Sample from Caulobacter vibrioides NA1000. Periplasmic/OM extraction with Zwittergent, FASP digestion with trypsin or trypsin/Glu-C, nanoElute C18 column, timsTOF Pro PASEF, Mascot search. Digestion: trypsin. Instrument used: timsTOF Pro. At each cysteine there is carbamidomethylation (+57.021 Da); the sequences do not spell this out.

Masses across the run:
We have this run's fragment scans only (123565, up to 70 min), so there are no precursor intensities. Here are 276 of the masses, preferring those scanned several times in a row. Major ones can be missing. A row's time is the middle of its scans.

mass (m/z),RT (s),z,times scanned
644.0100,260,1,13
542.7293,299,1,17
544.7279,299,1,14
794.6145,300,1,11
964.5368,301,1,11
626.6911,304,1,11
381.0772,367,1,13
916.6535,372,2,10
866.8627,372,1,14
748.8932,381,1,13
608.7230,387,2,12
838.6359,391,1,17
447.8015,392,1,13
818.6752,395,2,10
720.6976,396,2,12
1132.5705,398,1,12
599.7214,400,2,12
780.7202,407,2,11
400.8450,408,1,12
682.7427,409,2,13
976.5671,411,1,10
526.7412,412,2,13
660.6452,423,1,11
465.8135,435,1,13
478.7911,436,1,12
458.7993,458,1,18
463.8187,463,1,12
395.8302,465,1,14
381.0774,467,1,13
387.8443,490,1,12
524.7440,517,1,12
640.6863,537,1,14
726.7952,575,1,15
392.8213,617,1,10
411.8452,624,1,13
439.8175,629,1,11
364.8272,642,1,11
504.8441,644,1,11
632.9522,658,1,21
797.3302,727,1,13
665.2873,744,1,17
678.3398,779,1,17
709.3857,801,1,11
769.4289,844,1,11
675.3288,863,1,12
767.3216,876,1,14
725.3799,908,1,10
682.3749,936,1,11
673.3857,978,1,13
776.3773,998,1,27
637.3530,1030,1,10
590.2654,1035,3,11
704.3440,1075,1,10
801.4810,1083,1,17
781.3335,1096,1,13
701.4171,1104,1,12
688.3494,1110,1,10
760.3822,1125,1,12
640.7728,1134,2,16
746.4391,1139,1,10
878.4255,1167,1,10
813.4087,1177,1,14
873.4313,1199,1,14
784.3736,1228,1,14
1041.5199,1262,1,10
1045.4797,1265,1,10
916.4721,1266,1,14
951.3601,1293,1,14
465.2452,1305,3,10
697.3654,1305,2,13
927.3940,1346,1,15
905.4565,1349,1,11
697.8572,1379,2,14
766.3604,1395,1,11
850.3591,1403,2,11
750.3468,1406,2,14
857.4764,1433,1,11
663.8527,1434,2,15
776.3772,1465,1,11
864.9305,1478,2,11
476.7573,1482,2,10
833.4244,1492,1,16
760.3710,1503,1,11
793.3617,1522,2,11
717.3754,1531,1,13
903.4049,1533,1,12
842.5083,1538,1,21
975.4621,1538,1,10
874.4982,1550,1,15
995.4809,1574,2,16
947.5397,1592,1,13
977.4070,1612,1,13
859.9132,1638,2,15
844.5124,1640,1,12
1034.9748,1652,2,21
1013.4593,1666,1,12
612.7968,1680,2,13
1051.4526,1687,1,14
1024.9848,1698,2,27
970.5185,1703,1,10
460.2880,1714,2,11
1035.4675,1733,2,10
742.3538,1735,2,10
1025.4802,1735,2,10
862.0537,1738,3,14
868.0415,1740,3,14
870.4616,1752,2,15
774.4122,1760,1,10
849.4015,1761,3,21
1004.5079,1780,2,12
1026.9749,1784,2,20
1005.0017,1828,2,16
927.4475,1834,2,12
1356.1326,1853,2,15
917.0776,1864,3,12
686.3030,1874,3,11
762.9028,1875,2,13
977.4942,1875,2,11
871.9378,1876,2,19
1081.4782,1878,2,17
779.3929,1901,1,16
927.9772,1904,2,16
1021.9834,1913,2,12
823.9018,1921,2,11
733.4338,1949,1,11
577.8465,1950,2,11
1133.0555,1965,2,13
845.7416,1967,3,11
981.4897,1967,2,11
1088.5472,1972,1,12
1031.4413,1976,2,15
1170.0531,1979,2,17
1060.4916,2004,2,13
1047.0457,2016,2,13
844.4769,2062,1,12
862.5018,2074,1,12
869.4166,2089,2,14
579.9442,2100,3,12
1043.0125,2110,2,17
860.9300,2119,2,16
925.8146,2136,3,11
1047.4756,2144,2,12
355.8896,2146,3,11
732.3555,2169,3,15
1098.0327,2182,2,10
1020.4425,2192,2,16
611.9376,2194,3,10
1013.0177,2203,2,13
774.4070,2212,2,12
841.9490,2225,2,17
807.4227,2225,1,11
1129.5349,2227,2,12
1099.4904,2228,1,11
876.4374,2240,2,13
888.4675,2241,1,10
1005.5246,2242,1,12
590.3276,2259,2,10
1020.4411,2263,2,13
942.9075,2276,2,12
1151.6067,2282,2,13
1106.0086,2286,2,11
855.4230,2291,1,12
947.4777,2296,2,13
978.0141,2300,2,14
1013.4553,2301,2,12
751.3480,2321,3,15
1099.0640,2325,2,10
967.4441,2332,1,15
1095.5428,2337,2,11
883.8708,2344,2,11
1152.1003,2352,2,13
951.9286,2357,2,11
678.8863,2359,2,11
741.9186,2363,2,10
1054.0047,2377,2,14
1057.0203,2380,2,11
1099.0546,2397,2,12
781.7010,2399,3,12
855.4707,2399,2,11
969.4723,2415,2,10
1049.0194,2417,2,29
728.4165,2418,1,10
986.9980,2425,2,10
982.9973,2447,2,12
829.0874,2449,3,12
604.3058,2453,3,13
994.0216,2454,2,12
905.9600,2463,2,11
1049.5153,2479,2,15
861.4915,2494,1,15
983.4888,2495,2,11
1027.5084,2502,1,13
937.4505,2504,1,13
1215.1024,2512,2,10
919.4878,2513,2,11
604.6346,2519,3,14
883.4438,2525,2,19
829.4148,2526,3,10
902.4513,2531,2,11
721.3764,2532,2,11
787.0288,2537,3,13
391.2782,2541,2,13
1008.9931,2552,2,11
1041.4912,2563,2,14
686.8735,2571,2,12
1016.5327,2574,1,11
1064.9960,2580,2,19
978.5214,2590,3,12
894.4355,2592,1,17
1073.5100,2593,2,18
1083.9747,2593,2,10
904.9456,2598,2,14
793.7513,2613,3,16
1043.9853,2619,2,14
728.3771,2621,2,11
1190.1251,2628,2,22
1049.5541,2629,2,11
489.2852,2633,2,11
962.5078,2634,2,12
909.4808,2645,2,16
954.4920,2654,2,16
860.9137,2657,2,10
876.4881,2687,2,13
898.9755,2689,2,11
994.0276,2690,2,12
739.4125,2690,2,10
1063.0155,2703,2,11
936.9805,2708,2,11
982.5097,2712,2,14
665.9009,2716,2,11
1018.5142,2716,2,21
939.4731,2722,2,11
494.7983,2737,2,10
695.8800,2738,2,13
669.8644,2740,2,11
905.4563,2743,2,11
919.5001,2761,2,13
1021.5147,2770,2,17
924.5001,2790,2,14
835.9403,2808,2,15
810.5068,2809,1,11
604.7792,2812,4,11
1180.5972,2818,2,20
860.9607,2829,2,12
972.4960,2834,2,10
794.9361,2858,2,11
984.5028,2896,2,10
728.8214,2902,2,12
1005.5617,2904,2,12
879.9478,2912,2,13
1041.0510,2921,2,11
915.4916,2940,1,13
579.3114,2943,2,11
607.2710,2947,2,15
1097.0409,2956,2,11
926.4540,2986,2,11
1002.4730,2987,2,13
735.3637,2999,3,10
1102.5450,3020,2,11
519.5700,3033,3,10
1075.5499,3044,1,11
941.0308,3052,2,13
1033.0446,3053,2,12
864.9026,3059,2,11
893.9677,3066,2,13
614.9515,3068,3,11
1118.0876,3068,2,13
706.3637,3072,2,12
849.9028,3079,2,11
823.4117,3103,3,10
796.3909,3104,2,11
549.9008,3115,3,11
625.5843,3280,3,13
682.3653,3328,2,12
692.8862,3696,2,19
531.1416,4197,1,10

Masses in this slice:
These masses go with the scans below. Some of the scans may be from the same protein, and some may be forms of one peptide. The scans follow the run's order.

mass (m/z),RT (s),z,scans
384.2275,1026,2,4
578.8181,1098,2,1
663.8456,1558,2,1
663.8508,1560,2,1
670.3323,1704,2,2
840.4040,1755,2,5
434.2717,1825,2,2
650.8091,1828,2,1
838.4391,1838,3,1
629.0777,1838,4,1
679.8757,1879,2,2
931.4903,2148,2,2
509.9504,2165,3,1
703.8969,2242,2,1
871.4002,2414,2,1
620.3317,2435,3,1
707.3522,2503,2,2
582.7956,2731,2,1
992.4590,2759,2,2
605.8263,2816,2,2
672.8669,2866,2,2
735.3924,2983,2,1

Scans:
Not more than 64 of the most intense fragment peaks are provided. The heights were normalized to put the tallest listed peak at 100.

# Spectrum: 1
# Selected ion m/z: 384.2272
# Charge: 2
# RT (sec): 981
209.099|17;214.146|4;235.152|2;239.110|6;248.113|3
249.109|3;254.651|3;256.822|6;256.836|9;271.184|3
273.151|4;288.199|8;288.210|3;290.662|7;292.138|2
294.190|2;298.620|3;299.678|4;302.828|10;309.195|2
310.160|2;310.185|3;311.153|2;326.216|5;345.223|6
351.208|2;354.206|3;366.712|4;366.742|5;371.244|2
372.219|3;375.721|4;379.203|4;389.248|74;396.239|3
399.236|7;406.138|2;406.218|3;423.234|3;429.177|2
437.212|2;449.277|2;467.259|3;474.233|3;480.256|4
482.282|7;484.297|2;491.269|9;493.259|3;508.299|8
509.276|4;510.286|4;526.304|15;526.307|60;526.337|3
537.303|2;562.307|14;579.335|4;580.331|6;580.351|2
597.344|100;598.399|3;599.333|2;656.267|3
Interpreted peaks:
288.199,y2 +LR
389.248,y3 +T
526.307,y4 +H
597.344,y5 +A
379.203,b4
480.256,b5 +T
371.244,y3-H2O
372.219,y3-NH3
508.299,y4-H2O
509.276,y4-NH3
254.651,y4-H2O^2
579.335,y5-H2O
290.662,y5-NH3^2
375.721,parent-NH3^2
423.234,LAHT internal
Putative IDs:
1) GLAHTLR 90%

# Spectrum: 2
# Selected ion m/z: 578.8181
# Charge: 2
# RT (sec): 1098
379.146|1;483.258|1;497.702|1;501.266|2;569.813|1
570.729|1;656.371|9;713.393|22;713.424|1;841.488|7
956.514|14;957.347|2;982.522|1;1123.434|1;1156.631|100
Interpreted peaks:
656.371,y6
713.393,y7 +G
841.488,y8 +K
956.514,y9 +D
501.266,b5
982.522,b10
483.258,b5-H2O
569.813,parent-H2O^2
1156.631,parent
Putative IDs:
1) SIDKGPVEGVR 99%

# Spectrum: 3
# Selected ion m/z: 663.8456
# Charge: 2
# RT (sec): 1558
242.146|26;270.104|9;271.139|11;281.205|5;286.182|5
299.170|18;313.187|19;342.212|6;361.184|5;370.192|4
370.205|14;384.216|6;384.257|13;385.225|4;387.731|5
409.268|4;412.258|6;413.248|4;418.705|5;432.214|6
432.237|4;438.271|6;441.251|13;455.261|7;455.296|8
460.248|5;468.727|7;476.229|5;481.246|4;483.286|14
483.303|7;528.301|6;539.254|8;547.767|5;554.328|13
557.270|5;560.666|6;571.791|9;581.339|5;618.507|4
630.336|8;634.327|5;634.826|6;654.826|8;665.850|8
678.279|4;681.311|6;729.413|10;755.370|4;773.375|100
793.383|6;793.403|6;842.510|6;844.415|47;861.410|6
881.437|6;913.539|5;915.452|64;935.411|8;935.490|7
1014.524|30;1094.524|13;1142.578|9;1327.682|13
Interpreted peaks:
361.184,y3 +ADR
460.248,y4 +V
773.375,y7 +PTD
844.415,y8 +A
915.452,y9 +A
1014.524,y10 +V
1142.578,y12 +GA
571.791,y12^2
242.146,b3 +AIG
313.187,b4 +A
412.258,b5 +V
483.286,b6 +A
554.328,b7 +A
557.270,y5-H2O
755.370,y7-H2O
384.257,a5
455.296,a6
299.170,GAVA internal
Putative IDs:
1) AIGAVAAPTDVADR 90%

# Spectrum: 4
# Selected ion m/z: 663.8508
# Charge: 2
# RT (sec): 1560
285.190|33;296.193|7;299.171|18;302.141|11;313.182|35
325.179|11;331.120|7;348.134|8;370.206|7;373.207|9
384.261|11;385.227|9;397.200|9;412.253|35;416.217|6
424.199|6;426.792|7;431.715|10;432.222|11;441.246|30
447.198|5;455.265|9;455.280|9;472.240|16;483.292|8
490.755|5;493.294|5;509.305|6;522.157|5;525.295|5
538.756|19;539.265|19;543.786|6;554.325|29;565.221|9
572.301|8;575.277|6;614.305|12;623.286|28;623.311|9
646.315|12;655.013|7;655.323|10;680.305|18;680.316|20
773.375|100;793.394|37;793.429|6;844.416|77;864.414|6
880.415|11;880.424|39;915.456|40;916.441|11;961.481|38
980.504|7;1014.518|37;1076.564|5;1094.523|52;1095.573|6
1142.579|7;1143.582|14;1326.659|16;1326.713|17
Same precursor as scan 3 and at about the same time. The peaks in common include scan 3's b5, b6, b7, y7, y8, y9, y10 and y12.
Interpreted peaks:
575.277,y5
773.375,y7 +PT
844.416,y8 +A
915.456,y9 +A
1014.518,y10 +V
1142.579,y12 +GA
313.182,b4
412.253,b5 +V
483.292,b6 +A
554.325,b7 +A
285.190,a4
384.261,a5
299.171,GAVA internal
Putative IDs:
1) AIGAVAAPTDVADR 90%

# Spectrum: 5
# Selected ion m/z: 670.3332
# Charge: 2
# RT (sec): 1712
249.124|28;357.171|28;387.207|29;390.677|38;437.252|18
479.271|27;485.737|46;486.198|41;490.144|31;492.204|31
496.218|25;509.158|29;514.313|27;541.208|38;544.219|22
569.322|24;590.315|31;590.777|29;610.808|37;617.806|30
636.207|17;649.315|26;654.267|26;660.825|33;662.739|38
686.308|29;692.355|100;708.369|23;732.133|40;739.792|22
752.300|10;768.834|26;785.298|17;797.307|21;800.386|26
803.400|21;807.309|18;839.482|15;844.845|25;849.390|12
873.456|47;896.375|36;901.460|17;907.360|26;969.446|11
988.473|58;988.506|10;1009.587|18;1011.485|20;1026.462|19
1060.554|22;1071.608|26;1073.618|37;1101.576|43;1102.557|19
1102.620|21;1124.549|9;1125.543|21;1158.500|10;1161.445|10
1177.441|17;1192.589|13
Interpreted peaks:
692.355,y7
1192.589,y11
492.204,b4
901.460,b8
988.473,b9 +S
1101.576,b10 +L
1060.554,y10-NH3
485.737,b9-H2O^2
873.456,a8
Putative IDs:
1) FDQTRPGVSLYG 99%

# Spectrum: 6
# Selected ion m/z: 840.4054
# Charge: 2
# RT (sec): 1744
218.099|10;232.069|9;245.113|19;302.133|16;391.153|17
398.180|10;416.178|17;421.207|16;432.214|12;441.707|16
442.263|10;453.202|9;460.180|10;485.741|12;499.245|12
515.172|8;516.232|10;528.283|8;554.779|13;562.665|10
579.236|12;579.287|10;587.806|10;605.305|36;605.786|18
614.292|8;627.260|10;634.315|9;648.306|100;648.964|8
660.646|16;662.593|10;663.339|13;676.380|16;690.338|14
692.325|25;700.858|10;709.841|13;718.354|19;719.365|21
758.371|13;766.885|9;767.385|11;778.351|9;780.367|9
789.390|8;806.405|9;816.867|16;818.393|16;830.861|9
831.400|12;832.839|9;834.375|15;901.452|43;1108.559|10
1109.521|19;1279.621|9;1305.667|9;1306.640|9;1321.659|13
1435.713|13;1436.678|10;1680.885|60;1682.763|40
Interpreted peaks:
245.113,y2 +PE
302.133,y3 +G
416.178,y5 +GG
579.236,y6 +Y
692.325,y7 +L
648.306,b5
901.452,b8 +PGV
1321.659,b12
1435.713,b14 +GG
718.354,b14^2
766.885,b15^2 +P
700.858,y14-NH3^2
485.741,b9-H2O^2
709.841,b14-NH3^2
758.371,b15-NH3^2
831.400,parent-H2O^2
421.207,SLYG internal
767.385,b15^2 iso1
Putative IDs:
1) FDQTRPGVSLYGGGPE 99%

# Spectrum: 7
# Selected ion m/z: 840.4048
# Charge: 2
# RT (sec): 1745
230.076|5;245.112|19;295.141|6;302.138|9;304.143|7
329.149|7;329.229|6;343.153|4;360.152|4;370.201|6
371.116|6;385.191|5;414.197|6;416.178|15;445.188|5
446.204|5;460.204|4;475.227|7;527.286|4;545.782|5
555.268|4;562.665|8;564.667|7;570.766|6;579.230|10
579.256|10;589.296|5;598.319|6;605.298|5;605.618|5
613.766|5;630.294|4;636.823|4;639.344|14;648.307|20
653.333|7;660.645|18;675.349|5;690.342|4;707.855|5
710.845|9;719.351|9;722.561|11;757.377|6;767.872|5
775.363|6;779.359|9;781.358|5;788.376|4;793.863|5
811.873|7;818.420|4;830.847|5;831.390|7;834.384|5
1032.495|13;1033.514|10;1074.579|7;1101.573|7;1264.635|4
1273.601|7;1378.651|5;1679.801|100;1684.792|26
The same precursor as scan 6 and at about the same time. The peaks in common include that scan's b5, y2, y3, y5 and y6.
Interpreted peaks:
245.112,y2 +PE
302.138,y3 +G
416.178,y5 +GG
579.230,y6 +Y
779.359,y8 +SL
1032.495,y11 +PGV
648.307,b5
1101.573,b10
1264.635,b11 +Y
1378.651,b13 +GG
636.823,y13-NH3^2
630.294,b5-H2O
831.390,parent-H2O^2
1679.801,parent
Putative IDs:
1) FDQTRPGVSLYGGGPE 80%

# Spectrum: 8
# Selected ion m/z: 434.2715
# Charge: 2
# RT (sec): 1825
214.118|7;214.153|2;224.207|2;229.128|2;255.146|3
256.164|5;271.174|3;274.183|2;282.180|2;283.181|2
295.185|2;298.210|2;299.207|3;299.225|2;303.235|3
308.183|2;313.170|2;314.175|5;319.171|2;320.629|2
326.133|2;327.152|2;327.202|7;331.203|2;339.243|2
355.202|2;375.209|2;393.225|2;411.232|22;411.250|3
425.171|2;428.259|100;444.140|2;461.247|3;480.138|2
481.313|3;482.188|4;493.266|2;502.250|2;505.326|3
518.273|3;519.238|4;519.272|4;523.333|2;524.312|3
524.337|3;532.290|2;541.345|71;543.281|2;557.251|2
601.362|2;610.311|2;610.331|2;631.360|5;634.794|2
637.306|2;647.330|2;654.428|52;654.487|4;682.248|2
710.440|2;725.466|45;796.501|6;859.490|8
Interpreted peaks:
274.183,y2 +VR
331.203,y3 +G
428.259,y4 +P
541.345,y5 +L
271.174,y5^2
654.428,y6 +L
725.466,y7 +A
796.501,y8 +A
214.118,b3 +AAA
327.202,b4 +L
411.232,y4-NH3
524.312,y5-NH3
299.207,a4
256.164,AAL internal
298.210,ALL internal
Putative IDs:
1) AAALLPGVR 99%

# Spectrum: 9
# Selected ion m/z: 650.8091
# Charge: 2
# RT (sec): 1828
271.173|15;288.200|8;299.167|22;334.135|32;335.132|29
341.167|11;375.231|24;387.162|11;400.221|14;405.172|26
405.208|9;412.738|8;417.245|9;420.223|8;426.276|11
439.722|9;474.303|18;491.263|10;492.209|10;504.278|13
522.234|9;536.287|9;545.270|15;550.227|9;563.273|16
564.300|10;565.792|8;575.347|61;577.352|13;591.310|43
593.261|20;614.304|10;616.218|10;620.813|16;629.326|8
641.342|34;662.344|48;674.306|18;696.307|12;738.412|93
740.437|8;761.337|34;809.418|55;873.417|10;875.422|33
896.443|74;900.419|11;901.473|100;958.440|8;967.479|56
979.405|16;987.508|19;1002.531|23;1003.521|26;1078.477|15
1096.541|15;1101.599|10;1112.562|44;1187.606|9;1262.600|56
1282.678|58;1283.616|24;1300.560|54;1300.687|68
Interpreted peaks:
417.245,y4
504.278,y5 +S
591.310,y6 +S
662.344,y7 +A
809.418,y8 +F
405.208,y8^2
896.443,y9 +S
967.479,y10 +A
334.135,b3 +DAF
405.172,b4 +A
492.209,b5 +S
400.221,y4-NH3
439.722,y9-H2O^2
1096.541,y11-H2O
387.162,b4-H2O
Putative IDs:
1) DAFASFASSGVNK 99%

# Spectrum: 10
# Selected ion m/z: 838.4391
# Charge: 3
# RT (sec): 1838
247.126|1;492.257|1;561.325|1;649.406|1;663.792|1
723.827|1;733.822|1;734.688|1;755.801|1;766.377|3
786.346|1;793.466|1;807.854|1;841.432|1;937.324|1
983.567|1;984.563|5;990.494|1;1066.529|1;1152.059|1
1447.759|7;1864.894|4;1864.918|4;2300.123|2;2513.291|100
Interpreted peaks:
983.567,y9
1447.759,y13
1864.894,y17
649.406,b6
1066.529,b10
2513.291,parent
Putative IDs:
1) LVVSHLACADTPEHPLNATQLAR 60%

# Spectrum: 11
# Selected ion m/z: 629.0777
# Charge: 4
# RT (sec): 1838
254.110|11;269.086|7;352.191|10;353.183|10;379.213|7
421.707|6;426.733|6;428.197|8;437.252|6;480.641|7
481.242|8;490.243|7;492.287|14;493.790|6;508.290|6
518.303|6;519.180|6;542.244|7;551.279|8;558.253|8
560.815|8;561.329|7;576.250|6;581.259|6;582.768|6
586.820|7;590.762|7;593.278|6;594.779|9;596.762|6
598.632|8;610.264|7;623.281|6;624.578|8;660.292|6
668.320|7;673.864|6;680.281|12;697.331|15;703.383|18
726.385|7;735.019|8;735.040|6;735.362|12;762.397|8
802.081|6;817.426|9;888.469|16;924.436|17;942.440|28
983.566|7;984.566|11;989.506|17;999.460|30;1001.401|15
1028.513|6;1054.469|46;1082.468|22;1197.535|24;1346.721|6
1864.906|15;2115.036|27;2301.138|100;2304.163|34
Interpreted peaks:
983.566,y9
492.287,y9^2
560.815,y10^2 +H
1346.721,y12 +PE
673.864,y12^2
817.426,y15^2 +ADT
598.632,y16^3 +C
1864.906,y17 +A
989.506,y18^2 +L
2115.036,y19 +H
551.279,y20^4 +S
2301.138,y21 +V
697.331,b13^2
924.436,y17-NH3^2
518.303,b5-H2O
624.578,parent-H2O^4
437.252,VSHL internal
Putative IDs:
1) LVVSHLACADTPEHPLNATQLAR 90%

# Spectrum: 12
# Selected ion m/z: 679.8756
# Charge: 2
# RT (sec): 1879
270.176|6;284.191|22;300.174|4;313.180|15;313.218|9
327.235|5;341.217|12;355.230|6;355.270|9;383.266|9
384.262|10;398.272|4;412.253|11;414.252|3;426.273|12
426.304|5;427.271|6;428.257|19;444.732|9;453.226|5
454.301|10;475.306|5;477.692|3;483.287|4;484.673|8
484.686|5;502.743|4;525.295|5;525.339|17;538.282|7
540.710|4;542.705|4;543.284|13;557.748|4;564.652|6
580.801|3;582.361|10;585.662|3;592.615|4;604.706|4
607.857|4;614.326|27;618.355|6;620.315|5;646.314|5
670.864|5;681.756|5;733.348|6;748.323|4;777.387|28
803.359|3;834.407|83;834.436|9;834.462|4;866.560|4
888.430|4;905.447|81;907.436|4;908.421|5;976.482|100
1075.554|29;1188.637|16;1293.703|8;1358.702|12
Interpreted peaks:
428.257,y4
543.284,y5 +D
614.326,y6 +A
777.387,y7 +Y
834.407,y8 +G
905.447,y9 +A
453.226,y9^2
976.482,y10 +A
1075.554,y11 +V
538.282,y11^2
1188.637,y12 +I
383.266,b4
454.301,b5 +A
525.339,b6 +A
582.361,b7 +G
888.430,y9-NH3
355.270,a4
426.304,a5
670.864,parent-H2O^2
Putative IDs:
1) VAIVAAGYADGVPR 99%

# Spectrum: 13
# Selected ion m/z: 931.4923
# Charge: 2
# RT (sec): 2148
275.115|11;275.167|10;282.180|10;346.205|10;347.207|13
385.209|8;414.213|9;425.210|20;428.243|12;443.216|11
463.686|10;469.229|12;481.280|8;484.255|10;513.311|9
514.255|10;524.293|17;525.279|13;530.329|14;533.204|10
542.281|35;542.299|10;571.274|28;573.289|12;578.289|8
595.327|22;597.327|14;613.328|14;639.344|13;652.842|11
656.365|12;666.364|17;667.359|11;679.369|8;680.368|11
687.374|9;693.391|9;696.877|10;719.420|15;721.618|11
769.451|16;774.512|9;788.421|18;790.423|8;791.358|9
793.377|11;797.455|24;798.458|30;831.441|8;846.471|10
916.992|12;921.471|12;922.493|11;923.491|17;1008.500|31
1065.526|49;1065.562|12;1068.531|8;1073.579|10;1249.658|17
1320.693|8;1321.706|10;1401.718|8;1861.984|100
Interpreted peaks:
275.167,y3 +AGK
346.205,y4 +A
530.329,y6 +AL
693.391,y7 +Y
921.471,y10 +GGN
1008.500,y11 +S
1065.526,y12 +G
1249.658,y14 +AI
1320.693,y15 +A
831.441,y20^2
542.299,b7
613.328,b8 +A
797.455,b10 +AI
513.311,y6-NH3
790.423,y8-NH3
425.210,b6-H2O
524.293,b7-H2O
595.327,b8-H2O
666.364,b9-H2O
923.491,b12-H2O
769.451,a10
922.493,parent-H2O^2
1321.706,y15 iso1
Putative IDs:
1) SLGGGAVAAIGSGGNYALAAGK 90%

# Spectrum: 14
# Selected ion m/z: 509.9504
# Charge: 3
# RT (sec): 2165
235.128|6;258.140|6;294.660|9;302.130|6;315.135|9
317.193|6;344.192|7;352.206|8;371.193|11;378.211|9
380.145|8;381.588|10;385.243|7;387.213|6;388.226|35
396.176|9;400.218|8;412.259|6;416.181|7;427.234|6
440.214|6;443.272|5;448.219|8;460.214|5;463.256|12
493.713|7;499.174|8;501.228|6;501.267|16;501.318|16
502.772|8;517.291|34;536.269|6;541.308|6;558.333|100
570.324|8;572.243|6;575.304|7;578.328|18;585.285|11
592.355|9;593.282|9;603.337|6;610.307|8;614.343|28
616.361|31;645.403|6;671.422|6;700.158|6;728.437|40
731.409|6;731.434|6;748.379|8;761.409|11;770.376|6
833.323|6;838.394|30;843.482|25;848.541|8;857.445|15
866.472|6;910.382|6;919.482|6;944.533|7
Interpreted peaks:
317.193,y3 +AAR
388.226,y4 +A
501.318,y5 +L
558.333,y6 +G
671.422,y7 +I
728.437,y8 +G
843.482,y9 +D
385.243,b4
614.343,b7 +TGA
857.445,b10 +ADG
541.308,y6-NH3
Putative IDs:
1) TAVITGAADGIGLAAAR 99%

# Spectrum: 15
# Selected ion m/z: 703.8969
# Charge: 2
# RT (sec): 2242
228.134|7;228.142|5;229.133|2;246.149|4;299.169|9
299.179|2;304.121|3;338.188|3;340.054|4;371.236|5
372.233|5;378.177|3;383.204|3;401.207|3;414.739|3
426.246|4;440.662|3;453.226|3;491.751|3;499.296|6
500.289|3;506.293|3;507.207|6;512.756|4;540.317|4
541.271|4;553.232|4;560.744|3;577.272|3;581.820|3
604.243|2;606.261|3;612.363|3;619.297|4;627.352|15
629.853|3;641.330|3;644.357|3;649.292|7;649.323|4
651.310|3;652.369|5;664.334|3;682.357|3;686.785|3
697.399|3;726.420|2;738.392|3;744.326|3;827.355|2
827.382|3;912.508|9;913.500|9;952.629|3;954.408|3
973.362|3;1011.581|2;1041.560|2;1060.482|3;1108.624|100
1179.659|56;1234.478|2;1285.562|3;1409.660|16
Interpreted peaks:
371.236,y3 +PVR
499.296,y4 +Q
627.352,y5 +Q
726.420,y6 +V
912.508,y7 +W
1011.581,y8 +V
506.293,y8^2
1108.624,y9 +P
1179.659,y10 +A
228.134,b2 +NI
299.169,b3 +A
581.820,y10-NH3^2
664.334,b6-NH3
383.204,PVW internal
738.392,PVWVQQ internal
Putative IDs:
1) NIAPVWVQQPVR 99%

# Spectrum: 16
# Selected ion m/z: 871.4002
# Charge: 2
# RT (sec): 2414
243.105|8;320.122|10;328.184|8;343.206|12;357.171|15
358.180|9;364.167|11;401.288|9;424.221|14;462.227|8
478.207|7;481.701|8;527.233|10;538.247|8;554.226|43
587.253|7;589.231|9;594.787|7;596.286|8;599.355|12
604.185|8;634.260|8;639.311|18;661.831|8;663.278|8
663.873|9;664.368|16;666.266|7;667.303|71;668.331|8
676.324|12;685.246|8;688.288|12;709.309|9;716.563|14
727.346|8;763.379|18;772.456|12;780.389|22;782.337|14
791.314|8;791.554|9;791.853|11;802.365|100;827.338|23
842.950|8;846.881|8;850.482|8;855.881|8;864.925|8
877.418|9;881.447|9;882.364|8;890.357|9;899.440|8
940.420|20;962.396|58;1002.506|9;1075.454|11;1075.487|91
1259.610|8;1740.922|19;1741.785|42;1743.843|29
Interpreted peaks:
802.365,y7
962.396,y8 +C
481.701,y8^2
1075.487,y9 +L
538.247,y9^2
594.787,y10^2 +I
676.324,y11^2 +Y
554.226,b5
667.303,b6 +I
780.389,b7 +L
940.420,b8 +C
343.206,y3-H2O
688.288,y6-NH3
639.311,a6
1741.785,parent
320.122,GDF internal
424.221,FYI internal
Putative IDs:
1) AGDFYILCPDNDVSR 80%

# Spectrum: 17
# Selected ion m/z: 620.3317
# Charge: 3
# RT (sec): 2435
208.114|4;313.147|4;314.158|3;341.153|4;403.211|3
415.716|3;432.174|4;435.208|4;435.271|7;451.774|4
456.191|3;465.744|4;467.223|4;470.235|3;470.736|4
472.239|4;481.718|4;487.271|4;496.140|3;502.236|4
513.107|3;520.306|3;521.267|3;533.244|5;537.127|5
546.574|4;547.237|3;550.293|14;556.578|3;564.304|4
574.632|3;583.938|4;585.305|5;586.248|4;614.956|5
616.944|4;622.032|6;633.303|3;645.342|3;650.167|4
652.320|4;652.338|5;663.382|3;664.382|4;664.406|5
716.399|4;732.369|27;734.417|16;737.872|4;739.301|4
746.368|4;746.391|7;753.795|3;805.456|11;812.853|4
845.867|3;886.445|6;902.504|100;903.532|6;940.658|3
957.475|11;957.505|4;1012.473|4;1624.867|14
Interpreted peaks:
435.271,y3 +LFR
550.293,y4 +D
663.382,y5 +L
734.417,y6 +A
805.456,y7 +A
902.504,y8 +P
487.271,y9^2 +A
564.304,y11^2 +PG
1624.867,y16
732.369,b7
886.445,b9 +PG
957.475,b10 +A
716.399,y6-H2O
435.208,b9-NH3^2
470.235,b10-H2O^2
470.736,b10-NH3^2
313.147,PSQ internal
467.223,PSQPG internal
Putative IDs:
1) AYGKPSQPGAPAALDLFR 99%

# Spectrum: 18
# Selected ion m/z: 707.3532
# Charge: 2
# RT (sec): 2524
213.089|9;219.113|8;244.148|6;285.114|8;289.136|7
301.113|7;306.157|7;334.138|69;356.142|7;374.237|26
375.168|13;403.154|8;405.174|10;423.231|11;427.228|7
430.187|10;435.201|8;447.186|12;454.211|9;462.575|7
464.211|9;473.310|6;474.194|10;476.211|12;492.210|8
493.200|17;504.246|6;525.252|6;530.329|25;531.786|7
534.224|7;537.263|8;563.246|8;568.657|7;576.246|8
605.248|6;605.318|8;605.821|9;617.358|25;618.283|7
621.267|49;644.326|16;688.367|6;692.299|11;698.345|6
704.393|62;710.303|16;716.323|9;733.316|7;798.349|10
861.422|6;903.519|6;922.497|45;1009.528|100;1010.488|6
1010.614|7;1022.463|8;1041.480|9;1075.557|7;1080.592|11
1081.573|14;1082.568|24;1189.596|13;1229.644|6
Compared with scan 9, this peptide measures about 113.09 Da heavier. Recurring here: scan 9's b3, b4 and b5. Moved by the same mass: that scan's y4 to 530.329 (y5 here), y5 to 617.358 (y6 here), y6 to 704.393 (y7 here), y8 to 922.497 (y9 here), y9 to 1009.528 (y10 here).
Interpreted peaks:
374.237,y3 +NKL
473.310,y4 +V
530.329,y5 +G
617.358,y6 +S
704.393,y7 +S
922.497,y9 +FA
1009.528,y10 +S
334.138,b3 +DAF
405.174,b4 +A
492.210,b5 +S
710.303,b7 +FA
531.786,y11-H2O^2
605.318,y12-H2O^2
474.194,b5-H2O
621.267,b6-H2O
692.299,b7-H2O
1022.463,b11-H2O
464.211,a5
698.345,parent-H2O^2
219.113,AF internal
605.821,y12-H2O^2 iso1
Putative IDs:
1) DAFASFASSGVNKL 99%

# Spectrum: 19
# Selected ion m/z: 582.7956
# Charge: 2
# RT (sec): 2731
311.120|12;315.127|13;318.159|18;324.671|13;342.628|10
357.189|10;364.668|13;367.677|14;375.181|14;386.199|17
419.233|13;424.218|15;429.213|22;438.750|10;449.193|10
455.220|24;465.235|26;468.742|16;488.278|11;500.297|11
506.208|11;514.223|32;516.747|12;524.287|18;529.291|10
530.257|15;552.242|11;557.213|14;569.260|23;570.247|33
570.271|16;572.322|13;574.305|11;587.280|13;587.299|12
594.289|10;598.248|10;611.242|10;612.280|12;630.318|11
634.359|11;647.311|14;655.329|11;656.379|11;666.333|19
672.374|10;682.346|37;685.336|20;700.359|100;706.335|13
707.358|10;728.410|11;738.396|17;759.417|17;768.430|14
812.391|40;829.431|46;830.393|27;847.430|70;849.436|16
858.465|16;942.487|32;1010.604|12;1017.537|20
Interpreted peaks:
465.235,y4
386.199,b4
530.257,b6 +SG
587.280,b7 +G
700.359,b8 +L
847.430,b9 +F
1017.537,b11 +LG
455.220,b5-H2O
570.247,b7-NH3
682.346,b8-H2O
Putative IDs:
1) SLANSGGLFLGE 99%

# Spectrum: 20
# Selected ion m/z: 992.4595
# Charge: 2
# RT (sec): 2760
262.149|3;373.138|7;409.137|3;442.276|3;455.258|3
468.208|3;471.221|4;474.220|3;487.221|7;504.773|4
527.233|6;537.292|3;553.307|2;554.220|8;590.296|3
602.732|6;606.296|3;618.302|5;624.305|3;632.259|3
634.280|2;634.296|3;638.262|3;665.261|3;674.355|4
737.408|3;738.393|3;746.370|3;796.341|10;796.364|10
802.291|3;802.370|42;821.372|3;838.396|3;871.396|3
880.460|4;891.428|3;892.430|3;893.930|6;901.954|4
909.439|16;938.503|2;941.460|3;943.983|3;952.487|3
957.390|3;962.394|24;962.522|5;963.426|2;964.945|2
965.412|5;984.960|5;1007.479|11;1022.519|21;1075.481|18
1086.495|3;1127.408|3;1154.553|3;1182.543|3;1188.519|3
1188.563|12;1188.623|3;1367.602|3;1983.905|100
Interpreted peaks:
262.149,y2 +SR
590.296,y5 +NDV
802.370,y7 +PD
962.394,y8 +C
1075.481,y9 +L
1188.563,y10 +I
871.396,y15^2
796.341,b7
909.439,b8 +I
1022.519,b9 +L
1182.543,b10 +C
468.208,b5-H2O
891.428,b8-H2O
1154.553,a10
1983.905,parent
892.430,b8-H2O iso1
Putative IDs:
1) IEAGDFYILCPDNDVSR 90%

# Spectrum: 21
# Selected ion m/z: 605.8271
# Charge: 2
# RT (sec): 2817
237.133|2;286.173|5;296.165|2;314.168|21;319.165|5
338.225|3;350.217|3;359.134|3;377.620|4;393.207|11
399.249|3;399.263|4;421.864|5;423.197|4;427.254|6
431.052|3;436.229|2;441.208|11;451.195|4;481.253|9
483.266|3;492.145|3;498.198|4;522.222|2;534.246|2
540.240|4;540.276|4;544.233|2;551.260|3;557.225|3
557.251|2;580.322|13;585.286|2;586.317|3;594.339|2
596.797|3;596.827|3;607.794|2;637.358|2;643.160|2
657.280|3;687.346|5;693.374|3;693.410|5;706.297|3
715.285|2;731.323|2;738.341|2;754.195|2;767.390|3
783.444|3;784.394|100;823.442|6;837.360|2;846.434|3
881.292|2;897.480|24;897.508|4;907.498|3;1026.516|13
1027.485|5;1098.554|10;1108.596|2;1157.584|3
Interpreted peaks:
441.208,y4
540.276,y5 +V
687.346,y6 +F
784.394,y7 +P
897.480,y8 +L
1026.516,y9 +E
314.168,b3 +IAE
427.254,b4 +L
907.498,b8
423.197,y4-H2O
286.173,a3
596.827,parent-H2O^2
237.133,VH internal
481.253,PFVH internal
483.266,FVHV internal
580.322,PFVHV internal
Putative IDs:
1) IAELPFVHVGE 99%

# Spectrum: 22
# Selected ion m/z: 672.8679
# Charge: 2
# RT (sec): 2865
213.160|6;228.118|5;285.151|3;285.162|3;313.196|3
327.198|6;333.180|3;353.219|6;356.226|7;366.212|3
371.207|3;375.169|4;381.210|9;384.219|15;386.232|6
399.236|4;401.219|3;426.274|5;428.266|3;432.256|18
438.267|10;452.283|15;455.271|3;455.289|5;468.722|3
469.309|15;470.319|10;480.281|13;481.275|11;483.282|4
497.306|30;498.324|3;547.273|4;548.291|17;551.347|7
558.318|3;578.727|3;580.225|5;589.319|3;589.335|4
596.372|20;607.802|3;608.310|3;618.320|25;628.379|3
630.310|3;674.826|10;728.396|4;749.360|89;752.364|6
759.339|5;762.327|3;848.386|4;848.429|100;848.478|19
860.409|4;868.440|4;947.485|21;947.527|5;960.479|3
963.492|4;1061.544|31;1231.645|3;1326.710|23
Interpreted peaks:
432.256,y4
618.320,y6 +AD
749.360,y7 +M
848.429,y8 +V
947.485,y9 +V
1061.544,y10 +N
1231.645,y12 +GL
497.306,b5
596.372,b6 +V
381.210,b4-NH3
480.281,b5-NH3
401.219,VVMA internal
426.274,LNVV internal
Putative IDs:
1) LGLNVVMADVTGR 99%

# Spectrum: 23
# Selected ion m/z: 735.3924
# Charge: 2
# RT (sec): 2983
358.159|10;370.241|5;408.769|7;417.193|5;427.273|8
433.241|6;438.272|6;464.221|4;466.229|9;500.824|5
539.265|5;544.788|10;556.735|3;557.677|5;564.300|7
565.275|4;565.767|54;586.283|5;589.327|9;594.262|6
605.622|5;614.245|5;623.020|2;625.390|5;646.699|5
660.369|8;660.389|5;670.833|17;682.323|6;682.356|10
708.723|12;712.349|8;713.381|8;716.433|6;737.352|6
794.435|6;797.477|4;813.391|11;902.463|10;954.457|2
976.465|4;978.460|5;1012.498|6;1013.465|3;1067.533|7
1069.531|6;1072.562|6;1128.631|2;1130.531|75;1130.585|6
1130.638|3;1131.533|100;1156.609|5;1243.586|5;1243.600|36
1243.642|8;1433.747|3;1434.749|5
Interpreted peaks:
464.221,y4
565.275,y5 +T
712.349,y6 +F
813.391,y7 +T
976.465,y8 +Y
1130.531,y10 +PG
565.767,y10^2
1243.600,y11 +I
1131.533,y10 iso1
Putative IDs:
1) LLIPGYTFTGMTR 99%

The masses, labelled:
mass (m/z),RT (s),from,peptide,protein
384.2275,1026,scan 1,GLAHTLR,Short chain dehydrogenase (A0A0H3CG21)
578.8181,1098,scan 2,SIDKGPVEGVR,Phosphonates transport system permease protein phnE (A0A0H3C553)
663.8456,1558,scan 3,AIGAVAAPTDVADR,Short chain dehydrogenase (A0A0H3CG21)
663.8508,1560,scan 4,AIGAVAAPTDVADR,Short chain dehydrogenase (A0A0H3CG21)
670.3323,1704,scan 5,FDQTRPGVSLYG,alr
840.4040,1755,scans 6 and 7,FDQTRPGVSLYGGGPE,alr
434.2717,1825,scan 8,AAALLPGVR,alr
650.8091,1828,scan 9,DAFASFASSGVNK,Short chain dehydrogenase (A0A0H3CG21)
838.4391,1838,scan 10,LVVSHLACADTPEHPLNATQLAR (uncertain),"alr, if the peptide is right"
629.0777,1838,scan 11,LVVSHLACADTPEHPLNATQLAR,alr
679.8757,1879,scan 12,VAIVAAGYADGVPR,alr
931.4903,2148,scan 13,SLGGGAVAAIGSGGNYALAAGK,hslV
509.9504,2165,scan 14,TAVITGAADGIGLAAAR,Short chain dehydrogenase (A0A0H3CG21)
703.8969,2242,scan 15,NIAPVWVQQPVR,Phosphonates transport system permease protein phnE (A0A0H3C553)
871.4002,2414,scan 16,AGDFYILCPDNDVSR (uncertain),"Short chain dehydrogenase (A0A0H3CG21), if the peptide is right"
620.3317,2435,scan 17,AYGKPSQPGAPAALDLFR,stpA
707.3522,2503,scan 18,DAFASFASSGVNKL,Short chain dehydrogenase (A0A0H3CG21)
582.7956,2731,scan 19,SLANSGGLFLGE,alr
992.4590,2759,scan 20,IEAGDFYILCPDNDVSR,Short chain dehydrogenase (A0A0H3CG21)
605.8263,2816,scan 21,IAELPFVHVGE,stpA
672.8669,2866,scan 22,LGLNVVMADVTGR,Short chain dehydrogenase (A0A0H3CG21)
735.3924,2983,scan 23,LLIPGYTFTGMTR,Short chain dehydrogenase (A0A0H3CG21)

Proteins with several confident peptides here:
- Scans 1, 3, 4, 9, 14, 18, 20, 22 and 23: 8 peptides of Short chain dehydrogenase (CCNA_03799, A0A0H3CG21). These scans cover residues 40-56, 61-73, 81-94, 195-201, 212-224, 248-264 and 294-307 of its 307 residues. Scan 16 may belong here too.
- Scans 2 and 15: 2 peptides of Phosphonates transport system permease protein phnE (CCNA_00368, A0A0H3C553). These scans cover residues 116-127 and 178-188 of its 278 residues.
- Scans 5, 6, 8, 11, 12 and 19: 6 peptides of Alanine racemase (alr, Q9A7Q9). These scans cover residues 160-182, 186-194, 196-207, 211-226 and 269-282 of its 364 residues. Scans 7 and 10 may belong here too.
- Scans 17 and 21: 2 peptides of Stalk cross-band protein StpA (stpA, A0A0H3CCF8). These scans cover residues 226-243 and 328-338 of its 533 residues.